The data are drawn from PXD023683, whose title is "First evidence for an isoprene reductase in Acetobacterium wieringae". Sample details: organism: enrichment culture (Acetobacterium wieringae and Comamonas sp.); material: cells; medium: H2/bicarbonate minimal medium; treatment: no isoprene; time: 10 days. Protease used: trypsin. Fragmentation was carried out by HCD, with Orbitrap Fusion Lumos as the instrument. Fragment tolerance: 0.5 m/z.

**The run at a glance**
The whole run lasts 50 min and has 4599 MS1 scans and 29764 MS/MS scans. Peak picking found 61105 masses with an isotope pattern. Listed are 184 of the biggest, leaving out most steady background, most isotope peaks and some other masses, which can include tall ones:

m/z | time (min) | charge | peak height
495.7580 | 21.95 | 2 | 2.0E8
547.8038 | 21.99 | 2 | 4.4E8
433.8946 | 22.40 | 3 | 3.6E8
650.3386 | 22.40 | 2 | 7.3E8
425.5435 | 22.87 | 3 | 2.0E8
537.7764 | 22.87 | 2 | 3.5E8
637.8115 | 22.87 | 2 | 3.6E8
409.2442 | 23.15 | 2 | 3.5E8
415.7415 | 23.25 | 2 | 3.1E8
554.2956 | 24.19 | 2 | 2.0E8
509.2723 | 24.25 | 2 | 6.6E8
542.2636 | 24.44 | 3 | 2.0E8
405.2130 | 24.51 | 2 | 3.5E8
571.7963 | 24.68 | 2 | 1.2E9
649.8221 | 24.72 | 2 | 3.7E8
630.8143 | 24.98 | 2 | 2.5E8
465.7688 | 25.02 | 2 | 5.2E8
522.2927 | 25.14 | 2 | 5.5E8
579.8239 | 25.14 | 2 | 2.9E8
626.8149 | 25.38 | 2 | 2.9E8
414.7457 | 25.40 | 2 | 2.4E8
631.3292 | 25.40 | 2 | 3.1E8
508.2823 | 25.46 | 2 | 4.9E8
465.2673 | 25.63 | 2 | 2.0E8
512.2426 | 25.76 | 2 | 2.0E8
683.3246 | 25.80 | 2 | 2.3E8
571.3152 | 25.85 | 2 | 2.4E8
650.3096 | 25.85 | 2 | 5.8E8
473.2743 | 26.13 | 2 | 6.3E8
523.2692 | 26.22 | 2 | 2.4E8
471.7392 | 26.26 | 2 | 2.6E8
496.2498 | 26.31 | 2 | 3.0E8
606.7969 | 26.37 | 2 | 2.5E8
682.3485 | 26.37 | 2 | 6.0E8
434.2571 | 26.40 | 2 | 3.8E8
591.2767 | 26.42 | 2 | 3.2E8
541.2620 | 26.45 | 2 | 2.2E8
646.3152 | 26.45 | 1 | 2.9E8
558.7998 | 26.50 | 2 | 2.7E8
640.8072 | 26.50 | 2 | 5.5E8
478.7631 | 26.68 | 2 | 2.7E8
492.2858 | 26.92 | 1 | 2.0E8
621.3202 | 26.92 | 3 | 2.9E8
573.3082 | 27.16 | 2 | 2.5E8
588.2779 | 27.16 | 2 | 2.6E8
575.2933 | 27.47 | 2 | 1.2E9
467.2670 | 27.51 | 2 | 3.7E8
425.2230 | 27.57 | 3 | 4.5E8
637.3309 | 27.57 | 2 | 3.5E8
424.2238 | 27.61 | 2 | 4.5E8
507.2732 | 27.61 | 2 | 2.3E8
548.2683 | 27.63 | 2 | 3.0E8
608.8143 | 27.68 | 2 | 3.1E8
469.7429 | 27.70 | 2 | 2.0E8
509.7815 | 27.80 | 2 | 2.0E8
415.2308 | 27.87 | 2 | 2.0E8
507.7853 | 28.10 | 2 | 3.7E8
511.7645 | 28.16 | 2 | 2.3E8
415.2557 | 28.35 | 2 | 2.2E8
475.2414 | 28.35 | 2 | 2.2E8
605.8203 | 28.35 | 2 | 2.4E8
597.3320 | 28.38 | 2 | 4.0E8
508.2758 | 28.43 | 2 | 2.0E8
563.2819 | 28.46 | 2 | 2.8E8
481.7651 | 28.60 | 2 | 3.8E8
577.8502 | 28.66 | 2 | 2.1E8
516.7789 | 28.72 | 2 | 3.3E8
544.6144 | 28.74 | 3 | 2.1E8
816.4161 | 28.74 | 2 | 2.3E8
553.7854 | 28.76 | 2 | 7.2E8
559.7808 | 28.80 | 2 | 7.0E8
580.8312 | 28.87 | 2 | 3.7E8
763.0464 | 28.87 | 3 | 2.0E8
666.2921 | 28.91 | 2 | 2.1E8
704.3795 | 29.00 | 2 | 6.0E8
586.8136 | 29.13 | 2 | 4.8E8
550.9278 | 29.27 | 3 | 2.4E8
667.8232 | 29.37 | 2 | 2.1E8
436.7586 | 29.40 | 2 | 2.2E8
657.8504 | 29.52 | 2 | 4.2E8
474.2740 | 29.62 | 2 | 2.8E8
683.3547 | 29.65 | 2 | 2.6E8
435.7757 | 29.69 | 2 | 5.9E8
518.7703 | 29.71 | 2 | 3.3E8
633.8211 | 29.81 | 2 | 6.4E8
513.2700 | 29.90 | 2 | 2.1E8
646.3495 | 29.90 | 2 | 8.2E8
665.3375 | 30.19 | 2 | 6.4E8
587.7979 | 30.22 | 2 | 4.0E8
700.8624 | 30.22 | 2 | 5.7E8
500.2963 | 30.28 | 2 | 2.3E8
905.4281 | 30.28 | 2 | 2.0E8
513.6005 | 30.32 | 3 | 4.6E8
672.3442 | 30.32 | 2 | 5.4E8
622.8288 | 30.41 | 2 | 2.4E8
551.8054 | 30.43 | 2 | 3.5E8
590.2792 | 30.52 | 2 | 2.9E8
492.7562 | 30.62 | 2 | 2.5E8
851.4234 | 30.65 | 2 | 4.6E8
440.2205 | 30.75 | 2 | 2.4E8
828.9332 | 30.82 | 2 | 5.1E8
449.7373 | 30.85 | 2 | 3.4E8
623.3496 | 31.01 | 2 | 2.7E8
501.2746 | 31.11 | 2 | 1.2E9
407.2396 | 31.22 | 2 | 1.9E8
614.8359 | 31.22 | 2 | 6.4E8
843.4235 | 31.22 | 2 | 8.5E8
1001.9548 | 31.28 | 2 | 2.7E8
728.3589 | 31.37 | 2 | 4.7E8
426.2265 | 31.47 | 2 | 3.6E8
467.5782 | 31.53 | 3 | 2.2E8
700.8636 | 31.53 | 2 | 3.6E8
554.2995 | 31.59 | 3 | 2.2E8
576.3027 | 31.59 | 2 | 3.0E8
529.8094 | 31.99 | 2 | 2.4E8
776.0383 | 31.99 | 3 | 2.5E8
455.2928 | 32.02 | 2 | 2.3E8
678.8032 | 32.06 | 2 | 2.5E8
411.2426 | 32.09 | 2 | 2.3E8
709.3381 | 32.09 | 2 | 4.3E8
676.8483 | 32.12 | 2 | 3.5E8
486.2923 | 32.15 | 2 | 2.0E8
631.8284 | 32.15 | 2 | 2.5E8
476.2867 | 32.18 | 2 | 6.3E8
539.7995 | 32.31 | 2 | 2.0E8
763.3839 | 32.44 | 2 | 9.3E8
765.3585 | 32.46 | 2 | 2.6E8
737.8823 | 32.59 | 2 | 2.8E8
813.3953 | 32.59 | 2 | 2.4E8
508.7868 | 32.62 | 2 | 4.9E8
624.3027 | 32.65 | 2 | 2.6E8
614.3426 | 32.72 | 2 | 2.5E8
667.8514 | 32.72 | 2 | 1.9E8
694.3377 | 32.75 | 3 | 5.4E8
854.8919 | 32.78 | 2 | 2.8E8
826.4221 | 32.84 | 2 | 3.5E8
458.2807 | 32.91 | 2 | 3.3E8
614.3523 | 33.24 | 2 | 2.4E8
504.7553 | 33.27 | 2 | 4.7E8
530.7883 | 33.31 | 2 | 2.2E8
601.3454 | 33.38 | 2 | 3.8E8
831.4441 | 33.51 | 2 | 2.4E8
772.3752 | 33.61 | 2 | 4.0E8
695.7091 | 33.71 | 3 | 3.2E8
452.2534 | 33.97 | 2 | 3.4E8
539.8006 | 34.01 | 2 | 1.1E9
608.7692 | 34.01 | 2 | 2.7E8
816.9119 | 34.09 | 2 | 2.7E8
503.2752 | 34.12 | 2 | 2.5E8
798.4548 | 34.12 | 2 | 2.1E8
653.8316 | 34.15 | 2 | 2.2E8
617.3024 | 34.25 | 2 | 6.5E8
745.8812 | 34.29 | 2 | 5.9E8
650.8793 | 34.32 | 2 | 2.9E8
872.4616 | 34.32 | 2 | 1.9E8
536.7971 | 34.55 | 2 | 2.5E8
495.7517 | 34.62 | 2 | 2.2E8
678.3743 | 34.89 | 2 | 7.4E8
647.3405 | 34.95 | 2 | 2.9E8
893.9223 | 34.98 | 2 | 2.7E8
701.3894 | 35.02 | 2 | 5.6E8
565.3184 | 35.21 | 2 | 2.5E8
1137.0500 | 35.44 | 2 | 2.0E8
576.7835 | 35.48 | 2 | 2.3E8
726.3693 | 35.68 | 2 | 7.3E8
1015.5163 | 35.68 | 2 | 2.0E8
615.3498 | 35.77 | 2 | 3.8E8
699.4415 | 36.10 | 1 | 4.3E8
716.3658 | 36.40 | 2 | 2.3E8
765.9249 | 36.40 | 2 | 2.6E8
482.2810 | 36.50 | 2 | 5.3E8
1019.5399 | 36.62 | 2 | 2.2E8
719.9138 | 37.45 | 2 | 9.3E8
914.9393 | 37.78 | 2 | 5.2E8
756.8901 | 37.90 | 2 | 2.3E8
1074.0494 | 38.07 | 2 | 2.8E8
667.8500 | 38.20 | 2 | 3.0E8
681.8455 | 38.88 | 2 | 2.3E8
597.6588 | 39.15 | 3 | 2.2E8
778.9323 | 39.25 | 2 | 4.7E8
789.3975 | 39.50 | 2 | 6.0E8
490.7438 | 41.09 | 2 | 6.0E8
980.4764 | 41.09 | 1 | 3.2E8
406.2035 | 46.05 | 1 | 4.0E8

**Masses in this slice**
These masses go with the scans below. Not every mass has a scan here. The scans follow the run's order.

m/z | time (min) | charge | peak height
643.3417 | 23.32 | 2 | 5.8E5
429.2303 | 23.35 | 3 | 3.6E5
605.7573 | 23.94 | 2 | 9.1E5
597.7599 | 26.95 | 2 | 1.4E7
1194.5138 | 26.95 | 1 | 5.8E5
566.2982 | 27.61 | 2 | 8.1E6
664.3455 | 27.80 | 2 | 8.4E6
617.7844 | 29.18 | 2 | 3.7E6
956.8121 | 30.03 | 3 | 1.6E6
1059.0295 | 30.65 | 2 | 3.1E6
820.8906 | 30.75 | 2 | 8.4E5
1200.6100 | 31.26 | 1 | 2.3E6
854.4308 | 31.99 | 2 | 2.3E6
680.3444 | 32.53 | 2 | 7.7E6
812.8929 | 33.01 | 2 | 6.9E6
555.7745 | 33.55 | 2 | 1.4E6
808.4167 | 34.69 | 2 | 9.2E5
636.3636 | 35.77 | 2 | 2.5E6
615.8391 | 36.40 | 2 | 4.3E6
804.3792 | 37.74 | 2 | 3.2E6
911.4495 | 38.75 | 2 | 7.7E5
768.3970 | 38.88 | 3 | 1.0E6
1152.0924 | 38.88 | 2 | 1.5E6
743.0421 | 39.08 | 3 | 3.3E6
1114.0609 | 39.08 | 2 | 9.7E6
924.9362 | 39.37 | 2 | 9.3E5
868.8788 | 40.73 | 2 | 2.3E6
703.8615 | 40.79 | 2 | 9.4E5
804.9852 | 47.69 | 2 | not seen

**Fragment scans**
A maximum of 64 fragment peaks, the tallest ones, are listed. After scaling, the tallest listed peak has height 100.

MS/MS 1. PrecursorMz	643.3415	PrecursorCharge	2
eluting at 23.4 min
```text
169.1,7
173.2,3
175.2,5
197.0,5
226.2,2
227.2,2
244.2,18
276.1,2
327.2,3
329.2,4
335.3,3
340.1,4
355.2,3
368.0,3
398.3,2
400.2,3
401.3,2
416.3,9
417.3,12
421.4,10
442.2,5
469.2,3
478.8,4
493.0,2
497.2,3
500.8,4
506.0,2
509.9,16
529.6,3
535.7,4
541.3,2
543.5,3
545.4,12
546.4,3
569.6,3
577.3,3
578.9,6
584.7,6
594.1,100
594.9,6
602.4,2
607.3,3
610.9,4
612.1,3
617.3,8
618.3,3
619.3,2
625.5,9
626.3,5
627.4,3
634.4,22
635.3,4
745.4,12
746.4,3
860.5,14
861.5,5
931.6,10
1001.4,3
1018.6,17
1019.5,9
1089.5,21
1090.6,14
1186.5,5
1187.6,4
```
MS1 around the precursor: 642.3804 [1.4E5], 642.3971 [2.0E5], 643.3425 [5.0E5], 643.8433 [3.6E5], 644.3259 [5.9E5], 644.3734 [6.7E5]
Candidate peptides:
* VPASADKAEIER, probability 0.99
Peaks accounted for: 169.1 a2, 175.2 y1, 197.0 b2, 327.2 a4, 355.2 b4, 398.3 a5, 400.2 y3-NH3, 417.3 y3, 509.9 y9^2+, 541.3 b6, 545.4 y10^2+, 594.1 y11^2+, 617.3 y5, 618.3 y5 isotope, 634.4 parent-H2O^2+, 745.4 y6, 746.4 y6 isotope, 860.5 y7, 861.5 y7 isotope, 931.6 y8, 1001.4 y9-NH3, 1018.6 y9, 1019.5 y9 isotope, 1089.5 y10, 1090.6 y10 isotope, 1186.5 y11, 1187.6 y11 isotope

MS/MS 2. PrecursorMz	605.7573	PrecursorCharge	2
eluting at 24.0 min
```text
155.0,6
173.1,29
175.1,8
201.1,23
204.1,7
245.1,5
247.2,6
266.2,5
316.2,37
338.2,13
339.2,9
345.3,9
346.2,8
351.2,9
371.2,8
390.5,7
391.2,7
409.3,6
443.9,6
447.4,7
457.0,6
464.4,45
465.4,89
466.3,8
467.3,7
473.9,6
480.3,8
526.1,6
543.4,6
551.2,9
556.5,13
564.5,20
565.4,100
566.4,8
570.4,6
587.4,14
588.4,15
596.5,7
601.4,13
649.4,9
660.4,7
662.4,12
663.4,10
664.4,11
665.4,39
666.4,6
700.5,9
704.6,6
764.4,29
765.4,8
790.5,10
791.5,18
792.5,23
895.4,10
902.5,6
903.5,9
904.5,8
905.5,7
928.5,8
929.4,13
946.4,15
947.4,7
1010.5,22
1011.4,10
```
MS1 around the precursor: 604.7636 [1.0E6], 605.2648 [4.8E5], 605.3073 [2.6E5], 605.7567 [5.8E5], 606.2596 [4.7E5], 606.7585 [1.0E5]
Candidate peptides:
* AEDMVNAEM(+15.99)GK, probability 0.99
Peaks accounted for: 173.1 a2, 201.1 b2, 204.1 y2, 316.2 b3, 351.2 y3, 480.3 y4, 551.2 y5, 570.4 y10^2+, 660.4 b6, 665.4 y6, 666.4 y6 isotope, 764.4 y7, 765.4 y7 isotope, 895.4 y8, 1010.5 y9, 1011.4 y9 isotope

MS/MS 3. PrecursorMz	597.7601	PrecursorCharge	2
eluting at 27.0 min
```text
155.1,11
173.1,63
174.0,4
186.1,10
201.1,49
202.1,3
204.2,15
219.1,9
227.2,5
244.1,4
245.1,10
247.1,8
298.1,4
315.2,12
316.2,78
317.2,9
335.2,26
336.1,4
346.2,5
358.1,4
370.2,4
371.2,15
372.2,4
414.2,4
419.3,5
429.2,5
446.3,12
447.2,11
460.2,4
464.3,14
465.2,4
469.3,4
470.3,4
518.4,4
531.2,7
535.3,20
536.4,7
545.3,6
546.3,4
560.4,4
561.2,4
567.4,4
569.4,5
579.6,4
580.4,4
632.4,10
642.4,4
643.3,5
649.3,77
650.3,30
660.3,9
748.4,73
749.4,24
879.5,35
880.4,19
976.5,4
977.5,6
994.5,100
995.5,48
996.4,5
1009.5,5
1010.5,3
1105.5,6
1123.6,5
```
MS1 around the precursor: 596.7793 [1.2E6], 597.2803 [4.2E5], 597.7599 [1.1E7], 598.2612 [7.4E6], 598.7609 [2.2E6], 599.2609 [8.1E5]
Relative to scan 2, the neutral mass is about 15.99 Da lighter. Shared peaks include scan 2's b2, b3, b6 and y2. Shifted by that mass: that scan's y3 to 335.2, y4 to 464.3, y5 to 535.3, y6 to 649.3, y7 to 748.4.
Candidate peptides:
* AEDMVNAEMGK, probability 0.99
Peaks accounted for: 173.1 a2, 186.1 y2-H2O, 201.1 b2, 204.2 y2, 298.1 b3-H2O, 316.2 b3, 335.2 y3, 419.3 a4, 429.2 b4-H2O, 446.3 y4-H2O, 464.3 y4, 465.2 y4 isotope, 535.3 y5, 536.4 y5 isotope, 546.3 b5, 632.4 y6-NH3 or a6, 642.4 b6-H2O, 643.3 b6-NH3, 649.3 y6, 650.3 y6 isotope, 660.3 b6, 748.4 y7, 749.4 y7 isotope, 879.5 y8, 880.4 y8 isotope, 976.5 y9-H2O, 977.5 y9-NH3, 994.5 y9, 995.5 y9 isotope, 1105.5 y10-H2O, 1123.6 y10

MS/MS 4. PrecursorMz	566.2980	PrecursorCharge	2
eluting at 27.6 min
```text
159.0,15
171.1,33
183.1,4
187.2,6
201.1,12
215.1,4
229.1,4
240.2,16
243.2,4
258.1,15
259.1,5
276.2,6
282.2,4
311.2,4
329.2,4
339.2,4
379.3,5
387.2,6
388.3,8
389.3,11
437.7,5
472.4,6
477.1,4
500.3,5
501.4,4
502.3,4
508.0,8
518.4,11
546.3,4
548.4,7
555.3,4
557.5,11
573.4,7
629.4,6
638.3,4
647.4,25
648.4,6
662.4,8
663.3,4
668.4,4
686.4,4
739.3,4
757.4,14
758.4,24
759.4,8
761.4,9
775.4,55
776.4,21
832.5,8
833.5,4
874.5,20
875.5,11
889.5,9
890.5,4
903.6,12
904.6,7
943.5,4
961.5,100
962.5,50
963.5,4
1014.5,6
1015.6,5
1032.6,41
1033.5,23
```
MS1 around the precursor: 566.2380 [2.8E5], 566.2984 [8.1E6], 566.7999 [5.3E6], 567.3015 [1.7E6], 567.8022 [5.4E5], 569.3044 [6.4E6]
Candidate peptides:
* VASVQEELEK, probability 0.99
Peaks accounted for: 171.1 b2, 240.2 b3-H2O, 258.1 b3, 276.2 y2, 329.2 a4, 339.2 b4-H2O, 388.3 y6^2+, 389.3 y3, 500.3 y4-H2O, 518.4 y4, 557.5 parent-H2O^2+, 629.4 y5-H2O, 647.4 y5, 648.4 y5 isotope, 757.4 y6-H2O, 758.4 y6-NH3, 759.4 y6-NH3 isotope, 775.4 y6, 776.4 y6 isotope, 874.5 y7, 875.5 y7 isotope, 943.5 y8-H2O, 961.5 y8, 962.5 y8 isotope, 1014.5 y9-H2O, 1032.6 y9, 1033.5 y9 isotope

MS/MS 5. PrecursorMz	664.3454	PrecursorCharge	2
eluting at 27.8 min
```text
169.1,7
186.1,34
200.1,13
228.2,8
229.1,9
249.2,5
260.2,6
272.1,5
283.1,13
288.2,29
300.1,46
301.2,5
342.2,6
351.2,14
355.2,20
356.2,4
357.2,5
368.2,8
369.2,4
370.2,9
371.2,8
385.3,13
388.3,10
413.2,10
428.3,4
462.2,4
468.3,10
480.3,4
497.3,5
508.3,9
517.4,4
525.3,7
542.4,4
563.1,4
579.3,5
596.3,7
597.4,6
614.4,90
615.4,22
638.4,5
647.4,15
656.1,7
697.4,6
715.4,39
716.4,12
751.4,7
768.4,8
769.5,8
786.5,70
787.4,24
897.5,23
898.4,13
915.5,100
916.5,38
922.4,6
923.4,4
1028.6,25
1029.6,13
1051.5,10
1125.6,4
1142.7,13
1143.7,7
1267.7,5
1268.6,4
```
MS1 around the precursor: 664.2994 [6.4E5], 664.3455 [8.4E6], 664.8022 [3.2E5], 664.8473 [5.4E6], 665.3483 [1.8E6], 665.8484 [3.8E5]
Candidate peptides:
* ANNLEATPEQLK, probability 0.99
Peaks accounted for: 169.1 b2-NH3, 186.1 b2, 260.2 y2, 272.1 a3, 283.1 b3-NH3, 300.1 b3, 370.2 y3-H2O, 385.3 a4, 388.3 y3, 413.2 b4, 517.4 y4, 525.3 b5-NH3, 542.4 b5, 614.4 y5, 615.4 y5 isotope, 715.4 y6, 716.4 y6 isotope, 768.4 y7-H2O, 786.5 y7, 787.4 y7 isotope, 897.5 y8-H2O, 898.4 y8-H2O isotope, 915.5 y8, 916.5 y8 isotope, 922.4 b9-H2O, 1028.6 y9, 1029.6 y9 isotope, 1051.5 b10-NH3, 1125.6 y10-NH3, 1142.7 y10, 1143.7 y10 isotope

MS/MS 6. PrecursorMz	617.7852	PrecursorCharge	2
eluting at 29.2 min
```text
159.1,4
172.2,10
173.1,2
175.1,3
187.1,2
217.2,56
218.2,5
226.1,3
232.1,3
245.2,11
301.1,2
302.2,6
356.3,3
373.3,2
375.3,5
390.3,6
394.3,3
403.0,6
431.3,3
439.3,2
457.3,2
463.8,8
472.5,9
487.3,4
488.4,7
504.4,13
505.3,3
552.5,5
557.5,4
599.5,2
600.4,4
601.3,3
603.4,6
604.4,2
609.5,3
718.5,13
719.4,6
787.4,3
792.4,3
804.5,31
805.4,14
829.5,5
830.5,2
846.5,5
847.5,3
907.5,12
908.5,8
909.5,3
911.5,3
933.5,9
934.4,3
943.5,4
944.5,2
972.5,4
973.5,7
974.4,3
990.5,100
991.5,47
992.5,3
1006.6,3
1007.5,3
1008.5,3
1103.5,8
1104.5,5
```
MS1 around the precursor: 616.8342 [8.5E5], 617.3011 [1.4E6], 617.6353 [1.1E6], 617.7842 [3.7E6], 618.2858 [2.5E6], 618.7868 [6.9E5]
Candidate peptides:
* MIGEWNNGTGR, probability 0.99
Peaks accounted for: 159.1 imm(W), 175.1 y1, 217.2 a2, 232.1 y2, 245.2 b2, 302.2 b3, 373.3 y4-NH3, 390.3 y4, 431.3 b4, 504.4 y5, 505.3 y5 isotope, 787.4 y7-NH3, 804.5 y7, 805.4 y7 isotope, 933.5 y8, 934.4 y8 isotope, 972.5 y9-H2O, 973.5 y9-NH3, 974.4 y9-NH3 isotope, 990.5 y9, 991.5 y9 isotope, 1103.5 y10, 1104.5 y10 isotope

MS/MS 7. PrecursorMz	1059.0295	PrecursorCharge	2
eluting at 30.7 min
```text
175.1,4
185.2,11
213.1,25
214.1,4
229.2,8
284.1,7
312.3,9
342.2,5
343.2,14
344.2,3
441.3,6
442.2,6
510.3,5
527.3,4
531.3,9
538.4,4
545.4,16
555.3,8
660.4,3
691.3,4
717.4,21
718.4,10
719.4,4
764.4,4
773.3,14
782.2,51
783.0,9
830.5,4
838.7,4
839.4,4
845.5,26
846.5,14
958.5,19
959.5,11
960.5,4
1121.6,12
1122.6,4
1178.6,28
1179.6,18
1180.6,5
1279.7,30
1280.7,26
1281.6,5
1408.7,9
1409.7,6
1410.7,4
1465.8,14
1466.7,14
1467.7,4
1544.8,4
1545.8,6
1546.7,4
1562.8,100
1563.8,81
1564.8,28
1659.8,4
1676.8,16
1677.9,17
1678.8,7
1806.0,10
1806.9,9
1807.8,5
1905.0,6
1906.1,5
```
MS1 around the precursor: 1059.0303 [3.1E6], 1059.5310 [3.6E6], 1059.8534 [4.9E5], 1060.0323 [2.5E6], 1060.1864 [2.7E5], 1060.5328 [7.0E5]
Candidate peptides:
* VIVENPGETGYIQGEQVER, probability 0.99
Peaks accounted for: 175.1 y1, 185.2 a2, 213.1 b2, 312.3 b3, 441.3 b4, 527.3 a5, 531.3 y4, 538.4 b5-NH3, 555.3 b5, 660.4 y5, 691.3 b7-H2O, 717.4 y6, 718.4 y6 isotope, 782.2 y14^2+, 845.5 y7, 846.5 y7 isotope, 958.5 y8, 959.5 y8 isotope, 1121.6 y9, 1122.6 y9 isotope, 1178.6 y10, 1179.6 y10 isotope, 1279.7 y11, 1280.7 y11 isotope, 1408.7 y12, 1409.7 y12 isotope, 1465.8 y13, 1466.7 y13 isotope, 1544.8 y14-H2O, 1545.8 y14-NH3, 1546.7 y14-NH3 isotope, 1562.8 y14, 1563.8 y14 isotope, 1659.8 y15-NH3, 1676.8 y15, 1677.9 y15 isotope, 1806.0 y16, 1806.9 y16 isotope, 1905.0 y17, 1906.1 y17 isotope

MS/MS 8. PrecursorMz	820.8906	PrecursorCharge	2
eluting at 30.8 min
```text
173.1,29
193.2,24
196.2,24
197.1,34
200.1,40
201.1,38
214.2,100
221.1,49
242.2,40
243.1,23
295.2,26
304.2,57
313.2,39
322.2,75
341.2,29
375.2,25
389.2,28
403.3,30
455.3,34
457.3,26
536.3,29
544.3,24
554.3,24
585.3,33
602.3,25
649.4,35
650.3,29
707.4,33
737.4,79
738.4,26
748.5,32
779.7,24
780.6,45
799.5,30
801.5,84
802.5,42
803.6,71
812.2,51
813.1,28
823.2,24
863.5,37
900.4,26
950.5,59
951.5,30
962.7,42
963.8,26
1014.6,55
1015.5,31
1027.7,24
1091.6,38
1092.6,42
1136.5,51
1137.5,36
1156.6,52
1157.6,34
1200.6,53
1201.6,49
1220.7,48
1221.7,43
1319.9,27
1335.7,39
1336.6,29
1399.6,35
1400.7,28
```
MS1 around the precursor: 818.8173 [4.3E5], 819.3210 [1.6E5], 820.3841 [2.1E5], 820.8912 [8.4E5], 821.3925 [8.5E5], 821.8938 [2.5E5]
Candidate peptides:
* QIAQWNVSEQM(+15.99)YK, probability 0.98
Peaks accounted for: 214.2 a2, 242.2 b2, 295.2 b3-H2O, 313.2 b3, 457.3 y3, 585.3 y4, 801.5 y6, 802.5 y6 isotope, 812.2 parent-H2O^2+, 900.4 y7, 1014.6 y8, 1015.5 y8 isotope, 1200.6 y9, 1201.6 y9 isotope, 1399.6 y11, 1400.7 y11 isotope

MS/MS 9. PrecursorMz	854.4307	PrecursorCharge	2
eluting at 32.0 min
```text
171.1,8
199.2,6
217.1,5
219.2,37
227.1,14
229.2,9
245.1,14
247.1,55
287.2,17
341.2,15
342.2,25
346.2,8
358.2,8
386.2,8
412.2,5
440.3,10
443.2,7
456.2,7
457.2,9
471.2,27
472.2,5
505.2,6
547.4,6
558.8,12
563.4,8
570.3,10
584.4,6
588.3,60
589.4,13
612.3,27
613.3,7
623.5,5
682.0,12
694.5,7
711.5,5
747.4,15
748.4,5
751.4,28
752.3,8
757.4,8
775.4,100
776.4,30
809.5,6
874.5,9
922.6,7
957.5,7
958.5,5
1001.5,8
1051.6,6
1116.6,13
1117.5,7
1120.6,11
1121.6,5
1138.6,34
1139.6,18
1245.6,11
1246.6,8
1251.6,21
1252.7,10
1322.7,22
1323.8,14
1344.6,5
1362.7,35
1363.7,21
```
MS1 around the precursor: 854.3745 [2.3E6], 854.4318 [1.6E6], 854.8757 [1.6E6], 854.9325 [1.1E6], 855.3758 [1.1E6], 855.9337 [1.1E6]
Candidate peptides:
* DGNVAISEIDFNTGKK, probability 0.90
Peaks accounted for: 287.2 b3, 358.2 a4, 386.2 b4, 440.3 b5-NH3, 457.2 b5, 547.4 y5, 570.3 b6, 694.5 y6, 711.5 y13^2+, 809.5 y7, 922.6 y8, 1051.6 y9, 1120.6 y10-H2O, 1138.6 y10, 1139.6 y10 isotope, 1251.6 y11, 1252.7 y11 isotope, 1322.7 y12, 1323.8 y12 isotope

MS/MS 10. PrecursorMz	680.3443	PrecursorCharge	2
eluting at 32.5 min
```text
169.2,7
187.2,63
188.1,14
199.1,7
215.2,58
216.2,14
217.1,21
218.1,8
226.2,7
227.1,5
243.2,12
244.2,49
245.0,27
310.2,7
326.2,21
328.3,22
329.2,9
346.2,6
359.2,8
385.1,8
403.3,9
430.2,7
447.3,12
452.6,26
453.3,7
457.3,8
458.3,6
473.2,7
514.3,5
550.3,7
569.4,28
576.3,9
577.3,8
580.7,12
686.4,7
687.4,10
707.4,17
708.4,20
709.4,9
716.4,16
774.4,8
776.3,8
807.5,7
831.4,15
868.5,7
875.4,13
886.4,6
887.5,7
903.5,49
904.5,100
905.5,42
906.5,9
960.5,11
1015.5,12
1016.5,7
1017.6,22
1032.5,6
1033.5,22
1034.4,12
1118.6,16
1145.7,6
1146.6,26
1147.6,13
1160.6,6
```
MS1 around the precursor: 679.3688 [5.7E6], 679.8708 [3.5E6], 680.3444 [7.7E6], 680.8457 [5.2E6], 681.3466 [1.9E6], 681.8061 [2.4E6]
Candidate peptides:
* TLLEPVMENDAK, probability 0.99
Peaks accounted for: 187.2 a2, 215.2 b2, 310.2 b3-H2O, 328.3 b3, 430.2 y4-NH3, 447.3 y4, 452.6 y8^2+, 457.3 b4, 576.3 y5, 707.4 y6, 886.4 y8-NH3, 903.5 y8, 1015.5 y9-NH3, 1016.5 y9-NH3 isotope, 1032.5 y9, 1145.7 y10

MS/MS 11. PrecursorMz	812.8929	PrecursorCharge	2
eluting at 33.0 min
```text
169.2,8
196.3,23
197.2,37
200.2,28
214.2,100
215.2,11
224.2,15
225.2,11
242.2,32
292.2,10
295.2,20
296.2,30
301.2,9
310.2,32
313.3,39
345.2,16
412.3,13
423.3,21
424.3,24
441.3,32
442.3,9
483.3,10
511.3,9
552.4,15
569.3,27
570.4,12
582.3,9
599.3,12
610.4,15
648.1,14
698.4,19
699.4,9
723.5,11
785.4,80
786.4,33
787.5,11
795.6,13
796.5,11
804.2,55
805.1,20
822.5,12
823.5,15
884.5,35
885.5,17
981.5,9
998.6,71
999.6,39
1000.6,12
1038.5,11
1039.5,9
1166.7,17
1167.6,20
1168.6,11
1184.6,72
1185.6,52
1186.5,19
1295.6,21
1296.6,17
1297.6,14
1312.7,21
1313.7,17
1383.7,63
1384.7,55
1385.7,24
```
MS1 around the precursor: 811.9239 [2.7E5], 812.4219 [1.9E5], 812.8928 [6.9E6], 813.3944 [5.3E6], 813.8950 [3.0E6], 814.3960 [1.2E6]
Against scan 8, this peptide measures about 16.00 Da lighter. Recurring here: that scan's b2 and b3. Shifted by that mass: that scan's y4 to 569.3, y6 to 785.4, y7 to 884.5, y8 to 998.6, y9 to 1184.6.
Candidate peptides:
* QIAQWNVSEQMYK, probability 0.99
Peaks accounted for: 214.2 a2, 224.2 b2-H2O, 242.2 b2, 292.2 y2-H2O, 295.2 b3-H2O, 296.2 b3-NH3, 310.2 y2, 313.3 b3, 423.3 b4-H2O, 424.3 b4-NH3 or y3-NH3, 441.3 y3 or b4, 552.4 y4-NH3, 569.3 y4, 570.4 y4 isotope, 599.3 a5, 610.4 b5-NH3, 698.4 y5, 699.4 y5 isotope, 723.5 b6-H2O, 785.4 y6, 786.4 y6 isotope, 804.2 parent-H2O^2+, 822.5 b7-H2O, 823.5 b7-NH3, 884.5 y7, 885.5 y7 isotope, 981.5 y8-NH3, 998.6 y8, 999.6 y8 isotope, 1038.5 b9-H2O, 1039.5 b9-H2O isotope, 1166.7 b10-H2O, 1167.6 b10-NH3 or y9-NH3, 1184.6 y9, 1185.6 y9 isotope, 1295.6 y10-NH3, 1296.6 y10-NH3 isotope, 1312.7 y10, 1313.7 y10 isotope, 1383.7 y11, 1384.7 y11 isotope

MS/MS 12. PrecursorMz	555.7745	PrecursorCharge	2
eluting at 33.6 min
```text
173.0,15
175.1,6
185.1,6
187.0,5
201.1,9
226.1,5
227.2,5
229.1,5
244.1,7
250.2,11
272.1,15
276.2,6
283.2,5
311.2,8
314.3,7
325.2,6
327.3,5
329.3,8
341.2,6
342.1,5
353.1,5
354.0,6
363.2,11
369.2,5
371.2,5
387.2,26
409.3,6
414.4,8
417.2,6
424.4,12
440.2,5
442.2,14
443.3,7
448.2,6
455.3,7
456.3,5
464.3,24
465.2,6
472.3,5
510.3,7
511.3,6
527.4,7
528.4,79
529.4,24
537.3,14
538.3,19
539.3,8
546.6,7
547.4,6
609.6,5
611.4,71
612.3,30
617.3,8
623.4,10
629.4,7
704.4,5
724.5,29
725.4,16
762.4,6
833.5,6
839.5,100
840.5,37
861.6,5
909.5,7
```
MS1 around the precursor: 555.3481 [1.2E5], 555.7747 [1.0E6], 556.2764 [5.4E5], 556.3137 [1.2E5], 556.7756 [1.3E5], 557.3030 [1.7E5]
Candidate peptides:
* DGVDIFTSTR, probability 0.99
Peaks accounted for: 173.0 b2, 175.1 y1, 244.1 a3, 272.1 b3, 276.2 y2, 363.2 y3, 369.2 b4-H2O, 387.2 b4, 464.3 y4, 465.2 y4 isotope, 472.3 a5, 611.4 y5, 612.3 y5 isotope, 629.4 b6-H2O, 724.5 y6, 725.4 y6 isotope, 839.5 y7, 840.5 y7 isotope

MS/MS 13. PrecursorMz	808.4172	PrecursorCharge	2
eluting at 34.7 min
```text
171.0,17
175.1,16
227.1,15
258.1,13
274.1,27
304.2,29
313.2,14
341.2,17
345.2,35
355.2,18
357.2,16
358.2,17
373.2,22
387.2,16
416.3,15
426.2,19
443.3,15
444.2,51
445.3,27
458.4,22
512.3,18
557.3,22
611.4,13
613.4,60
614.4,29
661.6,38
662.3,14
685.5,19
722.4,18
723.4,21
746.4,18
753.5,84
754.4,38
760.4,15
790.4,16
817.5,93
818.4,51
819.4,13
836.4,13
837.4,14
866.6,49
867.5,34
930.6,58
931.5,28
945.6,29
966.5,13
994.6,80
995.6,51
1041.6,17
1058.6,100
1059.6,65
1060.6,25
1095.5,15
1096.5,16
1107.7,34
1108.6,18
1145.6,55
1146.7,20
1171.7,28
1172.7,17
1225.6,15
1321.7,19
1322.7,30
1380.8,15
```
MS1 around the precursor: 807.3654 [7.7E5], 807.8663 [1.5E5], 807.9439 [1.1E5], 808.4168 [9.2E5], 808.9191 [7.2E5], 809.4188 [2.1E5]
Candidate peptides:
* ANDGISLAQTAEGALGK, probability 0.50
Peaks accounted for: 341.2 b4-NH3, 358.2 b4, 443.3 a5, 445.3 y5, 557.3 y6-NH3, 746.4 y8, 945.6 y10, 1041.6 y11-NH3, 1058.6 y11, 1059.6 y11 isotope, 1145.6 y12, 1146.7 y12 isotope, 1171.7 b12, 1172.7 b12 isotope

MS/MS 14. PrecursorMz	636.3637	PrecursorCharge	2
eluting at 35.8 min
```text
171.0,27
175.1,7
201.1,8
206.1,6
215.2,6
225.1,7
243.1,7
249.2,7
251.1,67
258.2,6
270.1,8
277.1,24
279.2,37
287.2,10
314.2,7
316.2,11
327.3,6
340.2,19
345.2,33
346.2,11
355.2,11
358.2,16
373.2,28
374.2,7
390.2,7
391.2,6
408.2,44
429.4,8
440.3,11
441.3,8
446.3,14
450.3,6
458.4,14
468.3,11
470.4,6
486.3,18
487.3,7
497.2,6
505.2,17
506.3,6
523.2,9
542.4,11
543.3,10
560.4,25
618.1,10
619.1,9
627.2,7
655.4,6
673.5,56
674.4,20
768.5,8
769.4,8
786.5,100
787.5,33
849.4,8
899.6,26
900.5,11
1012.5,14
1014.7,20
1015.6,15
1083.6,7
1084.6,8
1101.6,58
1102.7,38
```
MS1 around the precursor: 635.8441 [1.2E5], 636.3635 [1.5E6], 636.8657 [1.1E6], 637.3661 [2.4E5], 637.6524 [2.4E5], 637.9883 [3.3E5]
Candidate peptides:
* GISDILLNTPTK, probability 0.99
Peaks accounted for: 258.2 b3, 327.3 y3-H2O, 345.2 y3, 355.2 b4-H2O, 373.2 b4, 374.2 b4 isotope, 429.4 y4-NH3, 446.3 y4, 450.3 y8^2+, 468.3 b5-H2O, 486.3 b5, 487.3 b5 isotope, 542.4 y5-H2O or y10-H2O^2+, 560.4 y5, 655.4 y6-H2O, 673.5 y6, 674.4 y6 isotope, 768.5 y7-H2O, 769.4 y7-NH3, 786.5 y7, 787.5 y7 isotope, 899.6 y8, 900.5 y8 isotope, 1014.7 y9, 1015.6 y9 isotope, 1083.6 y10-H2O, 1084.6 y10-NH3, 1101.6 y10, 1102.7 y10 isotope

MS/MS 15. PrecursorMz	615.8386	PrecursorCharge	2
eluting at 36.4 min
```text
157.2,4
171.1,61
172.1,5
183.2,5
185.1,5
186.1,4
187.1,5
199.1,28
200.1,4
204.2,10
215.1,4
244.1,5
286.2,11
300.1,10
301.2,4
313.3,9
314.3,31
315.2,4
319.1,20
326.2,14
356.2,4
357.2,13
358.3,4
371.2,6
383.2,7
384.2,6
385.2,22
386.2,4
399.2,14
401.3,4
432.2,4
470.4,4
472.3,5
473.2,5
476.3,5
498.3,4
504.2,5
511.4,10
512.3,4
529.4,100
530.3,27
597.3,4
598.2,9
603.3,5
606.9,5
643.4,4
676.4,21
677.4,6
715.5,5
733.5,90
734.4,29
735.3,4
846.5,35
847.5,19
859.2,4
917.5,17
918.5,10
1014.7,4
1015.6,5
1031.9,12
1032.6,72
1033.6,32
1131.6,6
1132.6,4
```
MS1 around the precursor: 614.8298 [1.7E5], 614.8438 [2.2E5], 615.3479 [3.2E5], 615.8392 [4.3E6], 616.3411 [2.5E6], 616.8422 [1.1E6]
Candidate peptides:
* VVN(+0.98)ALGFPIDGK, probability 0.98
Peaks accounted for: 171.1 a2, 187.1 y2-NH3, 199.1 b2, 204.2 y2, 286.2 a3, 314.3 b3, 319.1 y3, 357.2 a4, 385.2 b4, 386.2 b4 isotope, 432.2 y4, 470.4 a5, 498.3 b5, 511.4 y5-H2O, 529.4 y5, 530.3 y5 isotope, 606.9 parent-H2O^2+, 676.4 y6, 677.4 y6 isotope, 715.5 y7-H2O, 733.5 y7, 734.4 y7 isotope, 846.5 y8, 847.5 y8 isotope, 917.5 y9, 918.5 y9 isotope, 1014.7 y10-H2O, 1015.6 y10-NH3, 1032.6 y10, 1033.6 y10 isotope, 1131.6 y11, 1132.6 y11 isotope

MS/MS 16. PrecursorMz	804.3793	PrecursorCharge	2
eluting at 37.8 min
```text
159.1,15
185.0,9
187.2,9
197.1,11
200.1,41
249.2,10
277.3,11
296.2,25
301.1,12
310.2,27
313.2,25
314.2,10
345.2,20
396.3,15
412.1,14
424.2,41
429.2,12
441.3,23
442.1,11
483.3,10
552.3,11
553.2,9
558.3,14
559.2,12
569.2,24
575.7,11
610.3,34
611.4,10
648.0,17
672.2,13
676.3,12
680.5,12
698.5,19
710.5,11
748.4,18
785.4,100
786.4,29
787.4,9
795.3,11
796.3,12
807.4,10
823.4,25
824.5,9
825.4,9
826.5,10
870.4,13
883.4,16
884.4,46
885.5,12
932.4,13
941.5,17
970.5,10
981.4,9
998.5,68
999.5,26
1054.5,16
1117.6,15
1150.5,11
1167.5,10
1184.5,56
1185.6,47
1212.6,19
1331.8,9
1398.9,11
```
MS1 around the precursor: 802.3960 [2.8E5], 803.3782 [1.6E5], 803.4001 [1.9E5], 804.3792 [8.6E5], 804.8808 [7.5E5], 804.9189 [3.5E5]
Compared with scan 11, this peptide measures about 17.03 Da lighter. Shared peaks include that scan's y2, y4, y5, y6, y7, y8 and y9. Shifted by that mass: scan 11's b3 to 296.2.
Candidate peptides:
* (-17.03)-QIAQWNVSEQMYK, probability 0.99
Peaks accounted for: 159.1 imm(W), 197.1 a2, 296.2 b3, 310.2 y2, 396.3 a4, 424.2 b4, 441.3 y3, 569.2 y4, 610.3 b5, 611.4 b5 isotope, 698.5 y5, 785.4 y6, 786.4 y6 isotope, 795.3 parent-H2O^2+, 823.4 b7, 824.5 b7 isotope, 884.4 y7, 885.5 y7 isotope, 981.4 y8-NH3, 998.5 y8, 999.5 y8 isotope, 1150.5 b10-NH3, 1167.5 b10, 1184.5 y9, 1185.6 y9 isotope

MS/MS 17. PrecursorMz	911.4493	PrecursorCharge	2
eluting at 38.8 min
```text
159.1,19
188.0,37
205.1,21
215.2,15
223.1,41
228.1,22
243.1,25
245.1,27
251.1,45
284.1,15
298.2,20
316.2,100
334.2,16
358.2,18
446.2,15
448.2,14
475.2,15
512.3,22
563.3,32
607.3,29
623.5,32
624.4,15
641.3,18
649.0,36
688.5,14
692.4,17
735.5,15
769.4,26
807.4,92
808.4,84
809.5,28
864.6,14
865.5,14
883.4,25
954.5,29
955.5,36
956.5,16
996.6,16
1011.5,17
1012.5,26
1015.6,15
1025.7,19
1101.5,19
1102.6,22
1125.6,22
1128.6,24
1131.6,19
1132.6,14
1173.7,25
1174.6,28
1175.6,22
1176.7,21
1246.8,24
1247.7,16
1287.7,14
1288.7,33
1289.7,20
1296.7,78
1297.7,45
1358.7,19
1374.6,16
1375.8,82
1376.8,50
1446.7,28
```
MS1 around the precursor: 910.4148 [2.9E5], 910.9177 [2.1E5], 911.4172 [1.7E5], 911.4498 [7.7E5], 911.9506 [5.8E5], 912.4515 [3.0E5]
Candidate peptides:
* SYLNEKPLSVDEIEW, probability 0.99
Peaks accounted for: 159.1 imm(W), 205.1 y1, 223.1 a2, 251.1 b2, 316.2 y2-H2O, 334.2 y2, 607.3 b5, 688.5 b12^2+, 735.5 b6, 1015.6 b9-NH3, 1131.6 b10, 1132.6 b10 isotope, 1246.8 b11, 1247.7 b11 isotope, 1358.7 b12-NH3, 1375.8 b12, 1376.8 b12 isotope

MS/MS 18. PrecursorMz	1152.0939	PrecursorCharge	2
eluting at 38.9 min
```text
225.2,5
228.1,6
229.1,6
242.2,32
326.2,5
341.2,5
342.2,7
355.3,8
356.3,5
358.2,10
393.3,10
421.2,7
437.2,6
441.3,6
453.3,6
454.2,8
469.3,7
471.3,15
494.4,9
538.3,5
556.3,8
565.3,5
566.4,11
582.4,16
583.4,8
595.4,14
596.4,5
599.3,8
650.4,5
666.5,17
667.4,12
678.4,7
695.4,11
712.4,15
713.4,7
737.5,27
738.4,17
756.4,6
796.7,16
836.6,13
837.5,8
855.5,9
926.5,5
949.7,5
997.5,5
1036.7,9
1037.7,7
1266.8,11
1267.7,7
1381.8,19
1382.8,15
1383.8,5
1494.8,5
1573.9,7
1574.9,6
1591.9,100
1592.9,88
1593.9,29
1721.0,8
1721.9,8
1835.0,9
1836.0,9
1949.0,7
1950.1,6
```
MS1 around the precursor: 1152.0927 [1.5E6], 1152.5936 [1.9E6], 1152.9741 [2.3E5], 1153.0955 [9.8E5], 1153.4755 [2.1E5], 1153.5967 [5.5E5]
Candidate peptides:
* IQLNNEPIDDDSLVAATTFVK, probability 0.99
Peaks accounted for: 225.2 b2-NH3, 228.1 y2-H2O, 242.2 b2, 355.3 b3, 393.3 y3, 441.3 a4, 469.3 b4, 494.4 y4, 565.3 b5-H2O, 566.4 b5-NH3, 583.4 b5, 595.4 y5, 596.4 y5 isotope, 666.5 y6, 695.4 b6-NH3, 712.4 b6, 713.4 b6 isotope, 737.5 y7, 738.4 y7 isotope, 796.7 y15^2+, 836.6 y8, 837.5 y8 isotope, 949.7 y9, 1036.7 y10, 1266.8 y12, 1381.8 y13, 1382.8 y13 isotope, 1494.8 y14, 1573.9 y15-H2O, 1591.9 y15, 1592.9 y15 isotope, 1721.0 y16, 1721.9 y16 isotope, 1835.0 y17, 1836.0 y17 isotope, 1949.0 y18, 1950.1 y18 isotope

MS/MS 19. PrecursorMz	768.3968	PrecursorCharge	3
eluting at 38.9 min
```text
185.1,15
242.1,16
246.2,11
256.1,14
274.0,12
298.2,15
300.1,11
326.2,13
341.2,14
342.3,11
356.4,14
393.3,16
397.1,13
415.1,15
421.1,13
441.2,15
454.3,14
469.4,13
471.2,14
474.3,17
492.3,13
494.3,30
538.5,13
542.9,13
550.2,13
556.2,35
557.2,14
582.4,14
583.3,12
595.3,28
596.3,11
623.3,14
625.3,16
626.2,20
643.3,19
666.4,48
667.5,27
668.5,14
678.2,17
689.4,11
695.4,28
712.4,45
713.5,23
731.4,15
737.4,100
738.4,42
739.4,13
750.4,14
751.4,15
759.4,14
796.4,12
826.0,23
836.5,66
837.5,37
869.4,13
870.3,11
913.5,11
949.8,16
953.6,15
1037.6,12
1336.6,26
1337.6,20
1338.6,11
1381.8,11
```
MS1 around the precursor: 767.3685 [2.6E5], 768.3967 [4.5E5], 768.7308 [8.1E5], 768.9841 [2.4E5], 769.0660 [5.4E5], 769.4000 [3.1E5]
Same neutral mass as scan 18, at another charge and at about the same time. Recurring here: that scan's y3, y4, y5, y6, y7, y8, y13 and y15^2+.
Candidate peptides:
* IQLNNEPIDDDSLVAATTFVK, probability 0.99
Peaks accounted for: 242.1 b2, 246.2 y2, 298.2 y5^2+, 393.3 y3, 469.4 b4, 494.3 y4, 595.3 y5, 596.3 y5 isotope, 666.4 y6, 667.5 y6 isotope, 678.2 b12^2+, 695.4 b6-NH3, 712.4 b6, 713.5 b6 isotope, 737.4 y7, 738.4 y7 isotope, 796.4 y15^2+, 836.5 y8, 837.5 y8 isotope, 1037.6 b9, 1336.6 b12-H2O, 1337.6 b12-H2O isotope, 1381.8 y13

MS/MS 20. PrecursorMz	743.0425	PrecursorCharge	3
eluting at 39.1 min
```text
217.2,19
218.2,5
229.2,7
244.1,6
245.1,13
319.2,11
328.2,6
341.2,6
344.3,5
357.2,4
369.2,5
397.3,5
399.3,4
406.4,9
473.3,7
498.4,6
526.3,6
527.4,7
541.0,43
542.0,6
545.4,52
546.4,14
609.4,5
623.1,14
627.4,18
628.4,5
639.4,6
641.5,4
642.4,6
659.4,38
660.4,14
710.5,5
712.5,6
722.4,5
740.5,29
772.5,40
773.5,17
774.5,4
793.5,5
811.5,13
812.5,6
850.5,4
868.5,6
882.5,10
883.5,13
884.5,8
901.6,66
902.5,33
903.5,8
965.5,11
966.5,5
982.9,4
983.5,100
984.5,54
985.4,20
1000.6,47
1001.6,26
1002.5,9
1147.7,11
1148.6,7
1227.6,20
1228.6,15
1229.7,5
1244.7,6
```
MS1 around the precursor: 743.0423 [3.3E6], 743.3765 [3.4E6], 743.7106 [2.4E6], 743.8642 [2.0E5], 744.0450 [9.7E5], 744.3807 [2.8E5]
Candidate peptides:
* TPGIEEIAGDPFVEINPETAK, probability 0.99
Peaks accounted for: 319.2 y3, 369.2 b4, 406.4 b8^2+, 498.4 b5, 527.4 y5-H2O, 541.0 b11^2+, 545.4 y5, 546.4 y5 isotope, 609.4 b6-H2O, 623.1 y11^2+, 627.4 b6, 628.4 b6 isotope, 641.5 y6-H2O, 642.4 y6-NH3, 659.4 y6, 660.4 y6 isotope, 712.5 a7, 722.4 b7-H2O, 740.5 b7, 772.5 y7, 773.5 y7 isotope, 793.5 b8-H2O, 811.5 b8, 812.5 b8 isotope, 850.5 b9-H2O, 868.5 b9, 883.5 y8-H2O, 901.6 y8, 902.5 y8 isotope, 965.5 b10-H2O, 966.5 b10-H2O isotope, 983.5 b10, 984.5 b10 isotope, 1000.6 y9, 1001.6 y9 isotope, 1147.7 y10, 1148.6 y10 isotope, 1227.6 b12, 1228.6 b12 isotope, 1244.7 y11

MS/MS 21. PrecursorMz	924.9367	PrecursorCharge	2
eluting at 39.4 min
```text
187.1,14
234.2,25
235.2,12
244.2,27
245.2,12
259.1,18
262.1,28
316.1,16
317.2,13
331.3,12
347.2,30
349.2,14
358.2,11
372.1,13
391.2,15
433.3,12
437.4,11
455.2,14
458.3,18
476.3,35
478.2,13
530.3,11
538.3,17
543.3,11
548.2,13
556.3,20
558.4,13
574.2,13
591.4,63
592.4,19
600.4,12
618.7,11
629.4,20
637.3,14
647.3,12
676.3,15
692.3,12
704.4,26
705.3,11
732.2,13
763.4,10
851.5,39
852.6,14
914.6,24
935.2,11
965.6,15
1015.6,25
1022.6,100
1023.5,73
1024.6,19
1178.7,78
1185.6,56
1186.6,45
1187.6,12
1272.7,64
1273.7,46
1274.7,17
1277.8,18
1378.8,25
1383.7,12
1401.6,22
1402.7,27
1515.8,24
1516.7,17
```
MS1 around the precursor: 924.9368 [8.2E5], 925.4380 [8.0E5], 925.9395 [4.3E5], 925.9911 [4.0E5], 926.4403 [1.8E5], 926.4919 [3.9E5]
Candidate peptides:
* VSFNESYGNFIDELSK, probability 0.99
Peaks accounted for: 187.1 b2, 234.2 y2, 316.1 b3-H2O, 347.2 y3, 458.3 y4-H2O, 476.3 y4, 574.2 y5-NH3, 591.4 y5, 592.4 y5 isotope, 647.3 b6-NH3, 704.4 y6, 705.3 y6 isotope, 851.5 y7, 852.6 y7 isotope, 965.6 y8, 1022.6 y9, 1023.5 y9 isotope, 1185.6 y10, 1186.6 y10 isotope, 1272.7 y11, 1273.7 y11 isotope, 1383.7 y12-H2O, 1401.6 y12, 1515.8 y13, 1516.7 y13 isotope

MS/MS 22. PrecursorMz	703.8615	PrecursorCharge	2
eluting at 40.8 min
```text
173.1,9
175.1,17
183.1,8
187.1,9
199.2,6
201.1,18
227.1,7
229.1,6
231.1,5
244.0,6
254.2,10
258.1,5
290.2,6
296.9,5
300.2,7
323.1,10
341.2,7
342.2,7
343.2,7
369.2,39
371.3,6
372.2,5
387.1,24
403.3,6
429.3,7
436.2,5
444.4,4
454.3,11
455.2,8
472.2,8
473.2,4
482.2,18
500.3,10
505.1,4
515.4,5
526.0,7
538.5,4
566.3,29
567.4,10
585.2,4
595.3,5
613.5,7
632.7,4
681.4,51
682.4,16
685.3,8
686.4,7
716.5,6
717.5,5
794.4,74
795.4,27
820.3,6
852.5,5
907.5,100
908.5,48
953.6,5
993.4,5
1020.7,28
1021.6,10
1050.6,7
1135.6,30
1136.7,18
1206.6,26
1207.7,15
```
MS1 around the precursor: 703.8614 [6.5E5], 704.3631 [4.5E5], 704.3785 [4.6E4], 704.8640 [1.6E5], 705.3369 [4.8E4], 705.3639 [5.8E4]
Candidate peptides:
* EAADILLDYIDR, probability 0.99
Peaks accounted for: 173.1 a2, 175.1 y1, 183.1 b2-H2O, 201.1 b2, 254.2 b3-H2O, 290.2 y2, 369.2 b4-H2O, 387.1 b4, 403.3 y3, 454.3 y7^2+, 472.2 a5, 482.2 b5-H2O, 500.3 b5, 566.3 y4, 567.4 y4 isotope, 595.3 b6-H2O, 681.4 y5, 682.4 y5 isotope, 794.4 y6, 795.4 y6 isotope, 907.5 y7, 908.5 y7 isotope, 1020.7 y8, 1021.6 y8 isotope, 1135.6 y9, 1136.7 y9 isotope, 1206.6 y10, 1207.7 y10 isotope

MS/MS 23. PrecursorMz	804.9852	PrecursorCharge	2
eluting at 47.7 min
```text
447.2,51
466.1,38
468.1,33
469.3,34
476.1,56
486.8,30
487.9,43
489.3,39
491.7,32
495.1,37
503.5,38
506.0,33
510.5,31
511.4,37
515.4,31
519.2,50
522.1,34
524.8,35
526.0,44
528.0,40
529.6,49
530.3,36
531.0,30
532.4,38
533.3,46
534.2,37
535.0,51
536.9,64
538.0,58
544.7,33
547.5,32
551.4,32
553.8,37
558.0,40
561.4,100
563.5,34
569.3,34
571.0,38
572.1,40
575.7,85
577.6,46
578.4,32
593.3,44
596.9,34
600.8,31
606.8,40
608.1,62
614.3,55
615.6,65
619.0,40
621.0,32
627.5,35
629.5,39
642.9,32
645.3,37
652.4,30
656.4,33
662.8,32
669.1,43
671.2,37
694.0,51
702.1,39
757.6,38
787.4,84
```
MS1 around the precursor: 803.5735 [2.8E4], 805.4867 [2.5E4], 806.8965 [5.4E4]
Candidate peptides: unknown

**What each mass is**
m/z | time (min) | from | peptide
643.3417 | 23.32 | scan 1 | VPASADKAEIER
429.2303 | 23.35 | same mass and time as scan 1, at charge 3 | VPASADKAEIER
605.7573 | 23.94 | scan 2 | AEDMVNAEM(+15.99)GK
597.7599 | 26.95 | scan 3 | AEDMVNAEMGK
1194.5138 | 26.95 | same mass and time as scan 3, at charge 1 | AEDMVNAEMGK
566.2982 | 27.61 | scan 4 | VASVQEELEK
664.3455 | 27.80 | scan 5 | ANNLEATPEQLK
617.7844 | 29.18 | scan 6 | MIGEWNNGTGR
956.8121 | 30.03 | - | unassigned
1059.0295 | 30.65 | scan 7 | VIVENPGETGYIQGEQVER
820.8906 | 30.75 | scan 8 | QIAQWNVSEQM(+15.99)YK
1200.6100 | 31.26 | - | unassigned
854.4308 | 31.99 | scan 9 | DGNVAISEIDFNTGKK
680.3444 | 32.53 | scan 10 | TLLEPVMENDAK
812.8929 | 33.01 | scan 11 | QIAQWNVSEQMYK
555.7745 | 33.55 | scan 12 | DGVDIFTSTR
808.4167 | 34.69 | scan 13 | ANDGISLAQTAEGALGK (only a guess)
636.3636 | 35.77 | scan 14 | GISDILLNTPTK
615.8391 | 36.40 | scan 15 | VVN(+0.98)ALGFPIDGK
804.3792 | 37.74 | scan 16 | (-17.03)-QIAQWNVSEQMYK
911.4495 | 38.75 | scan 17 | SYLNEKPLSVDEIEW
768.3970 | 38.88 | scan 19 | IQLNNEPIDDDSLVAATTFVK
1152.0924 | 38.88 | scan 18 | IQLNNEPIDDDSLVAATTFVK
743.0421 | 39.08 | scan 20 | TPGIEEIAGDPFVEINPETAK
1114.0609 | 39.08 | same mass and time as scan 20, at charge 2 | TPGIEEIAGDPFVEINPETAK
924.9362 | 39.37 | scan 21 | VSFNESYGNFIDELSK
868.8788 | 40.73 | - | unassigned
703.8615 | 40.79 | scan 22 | EAADILLDYIDR
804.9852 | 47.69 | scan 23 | unassigned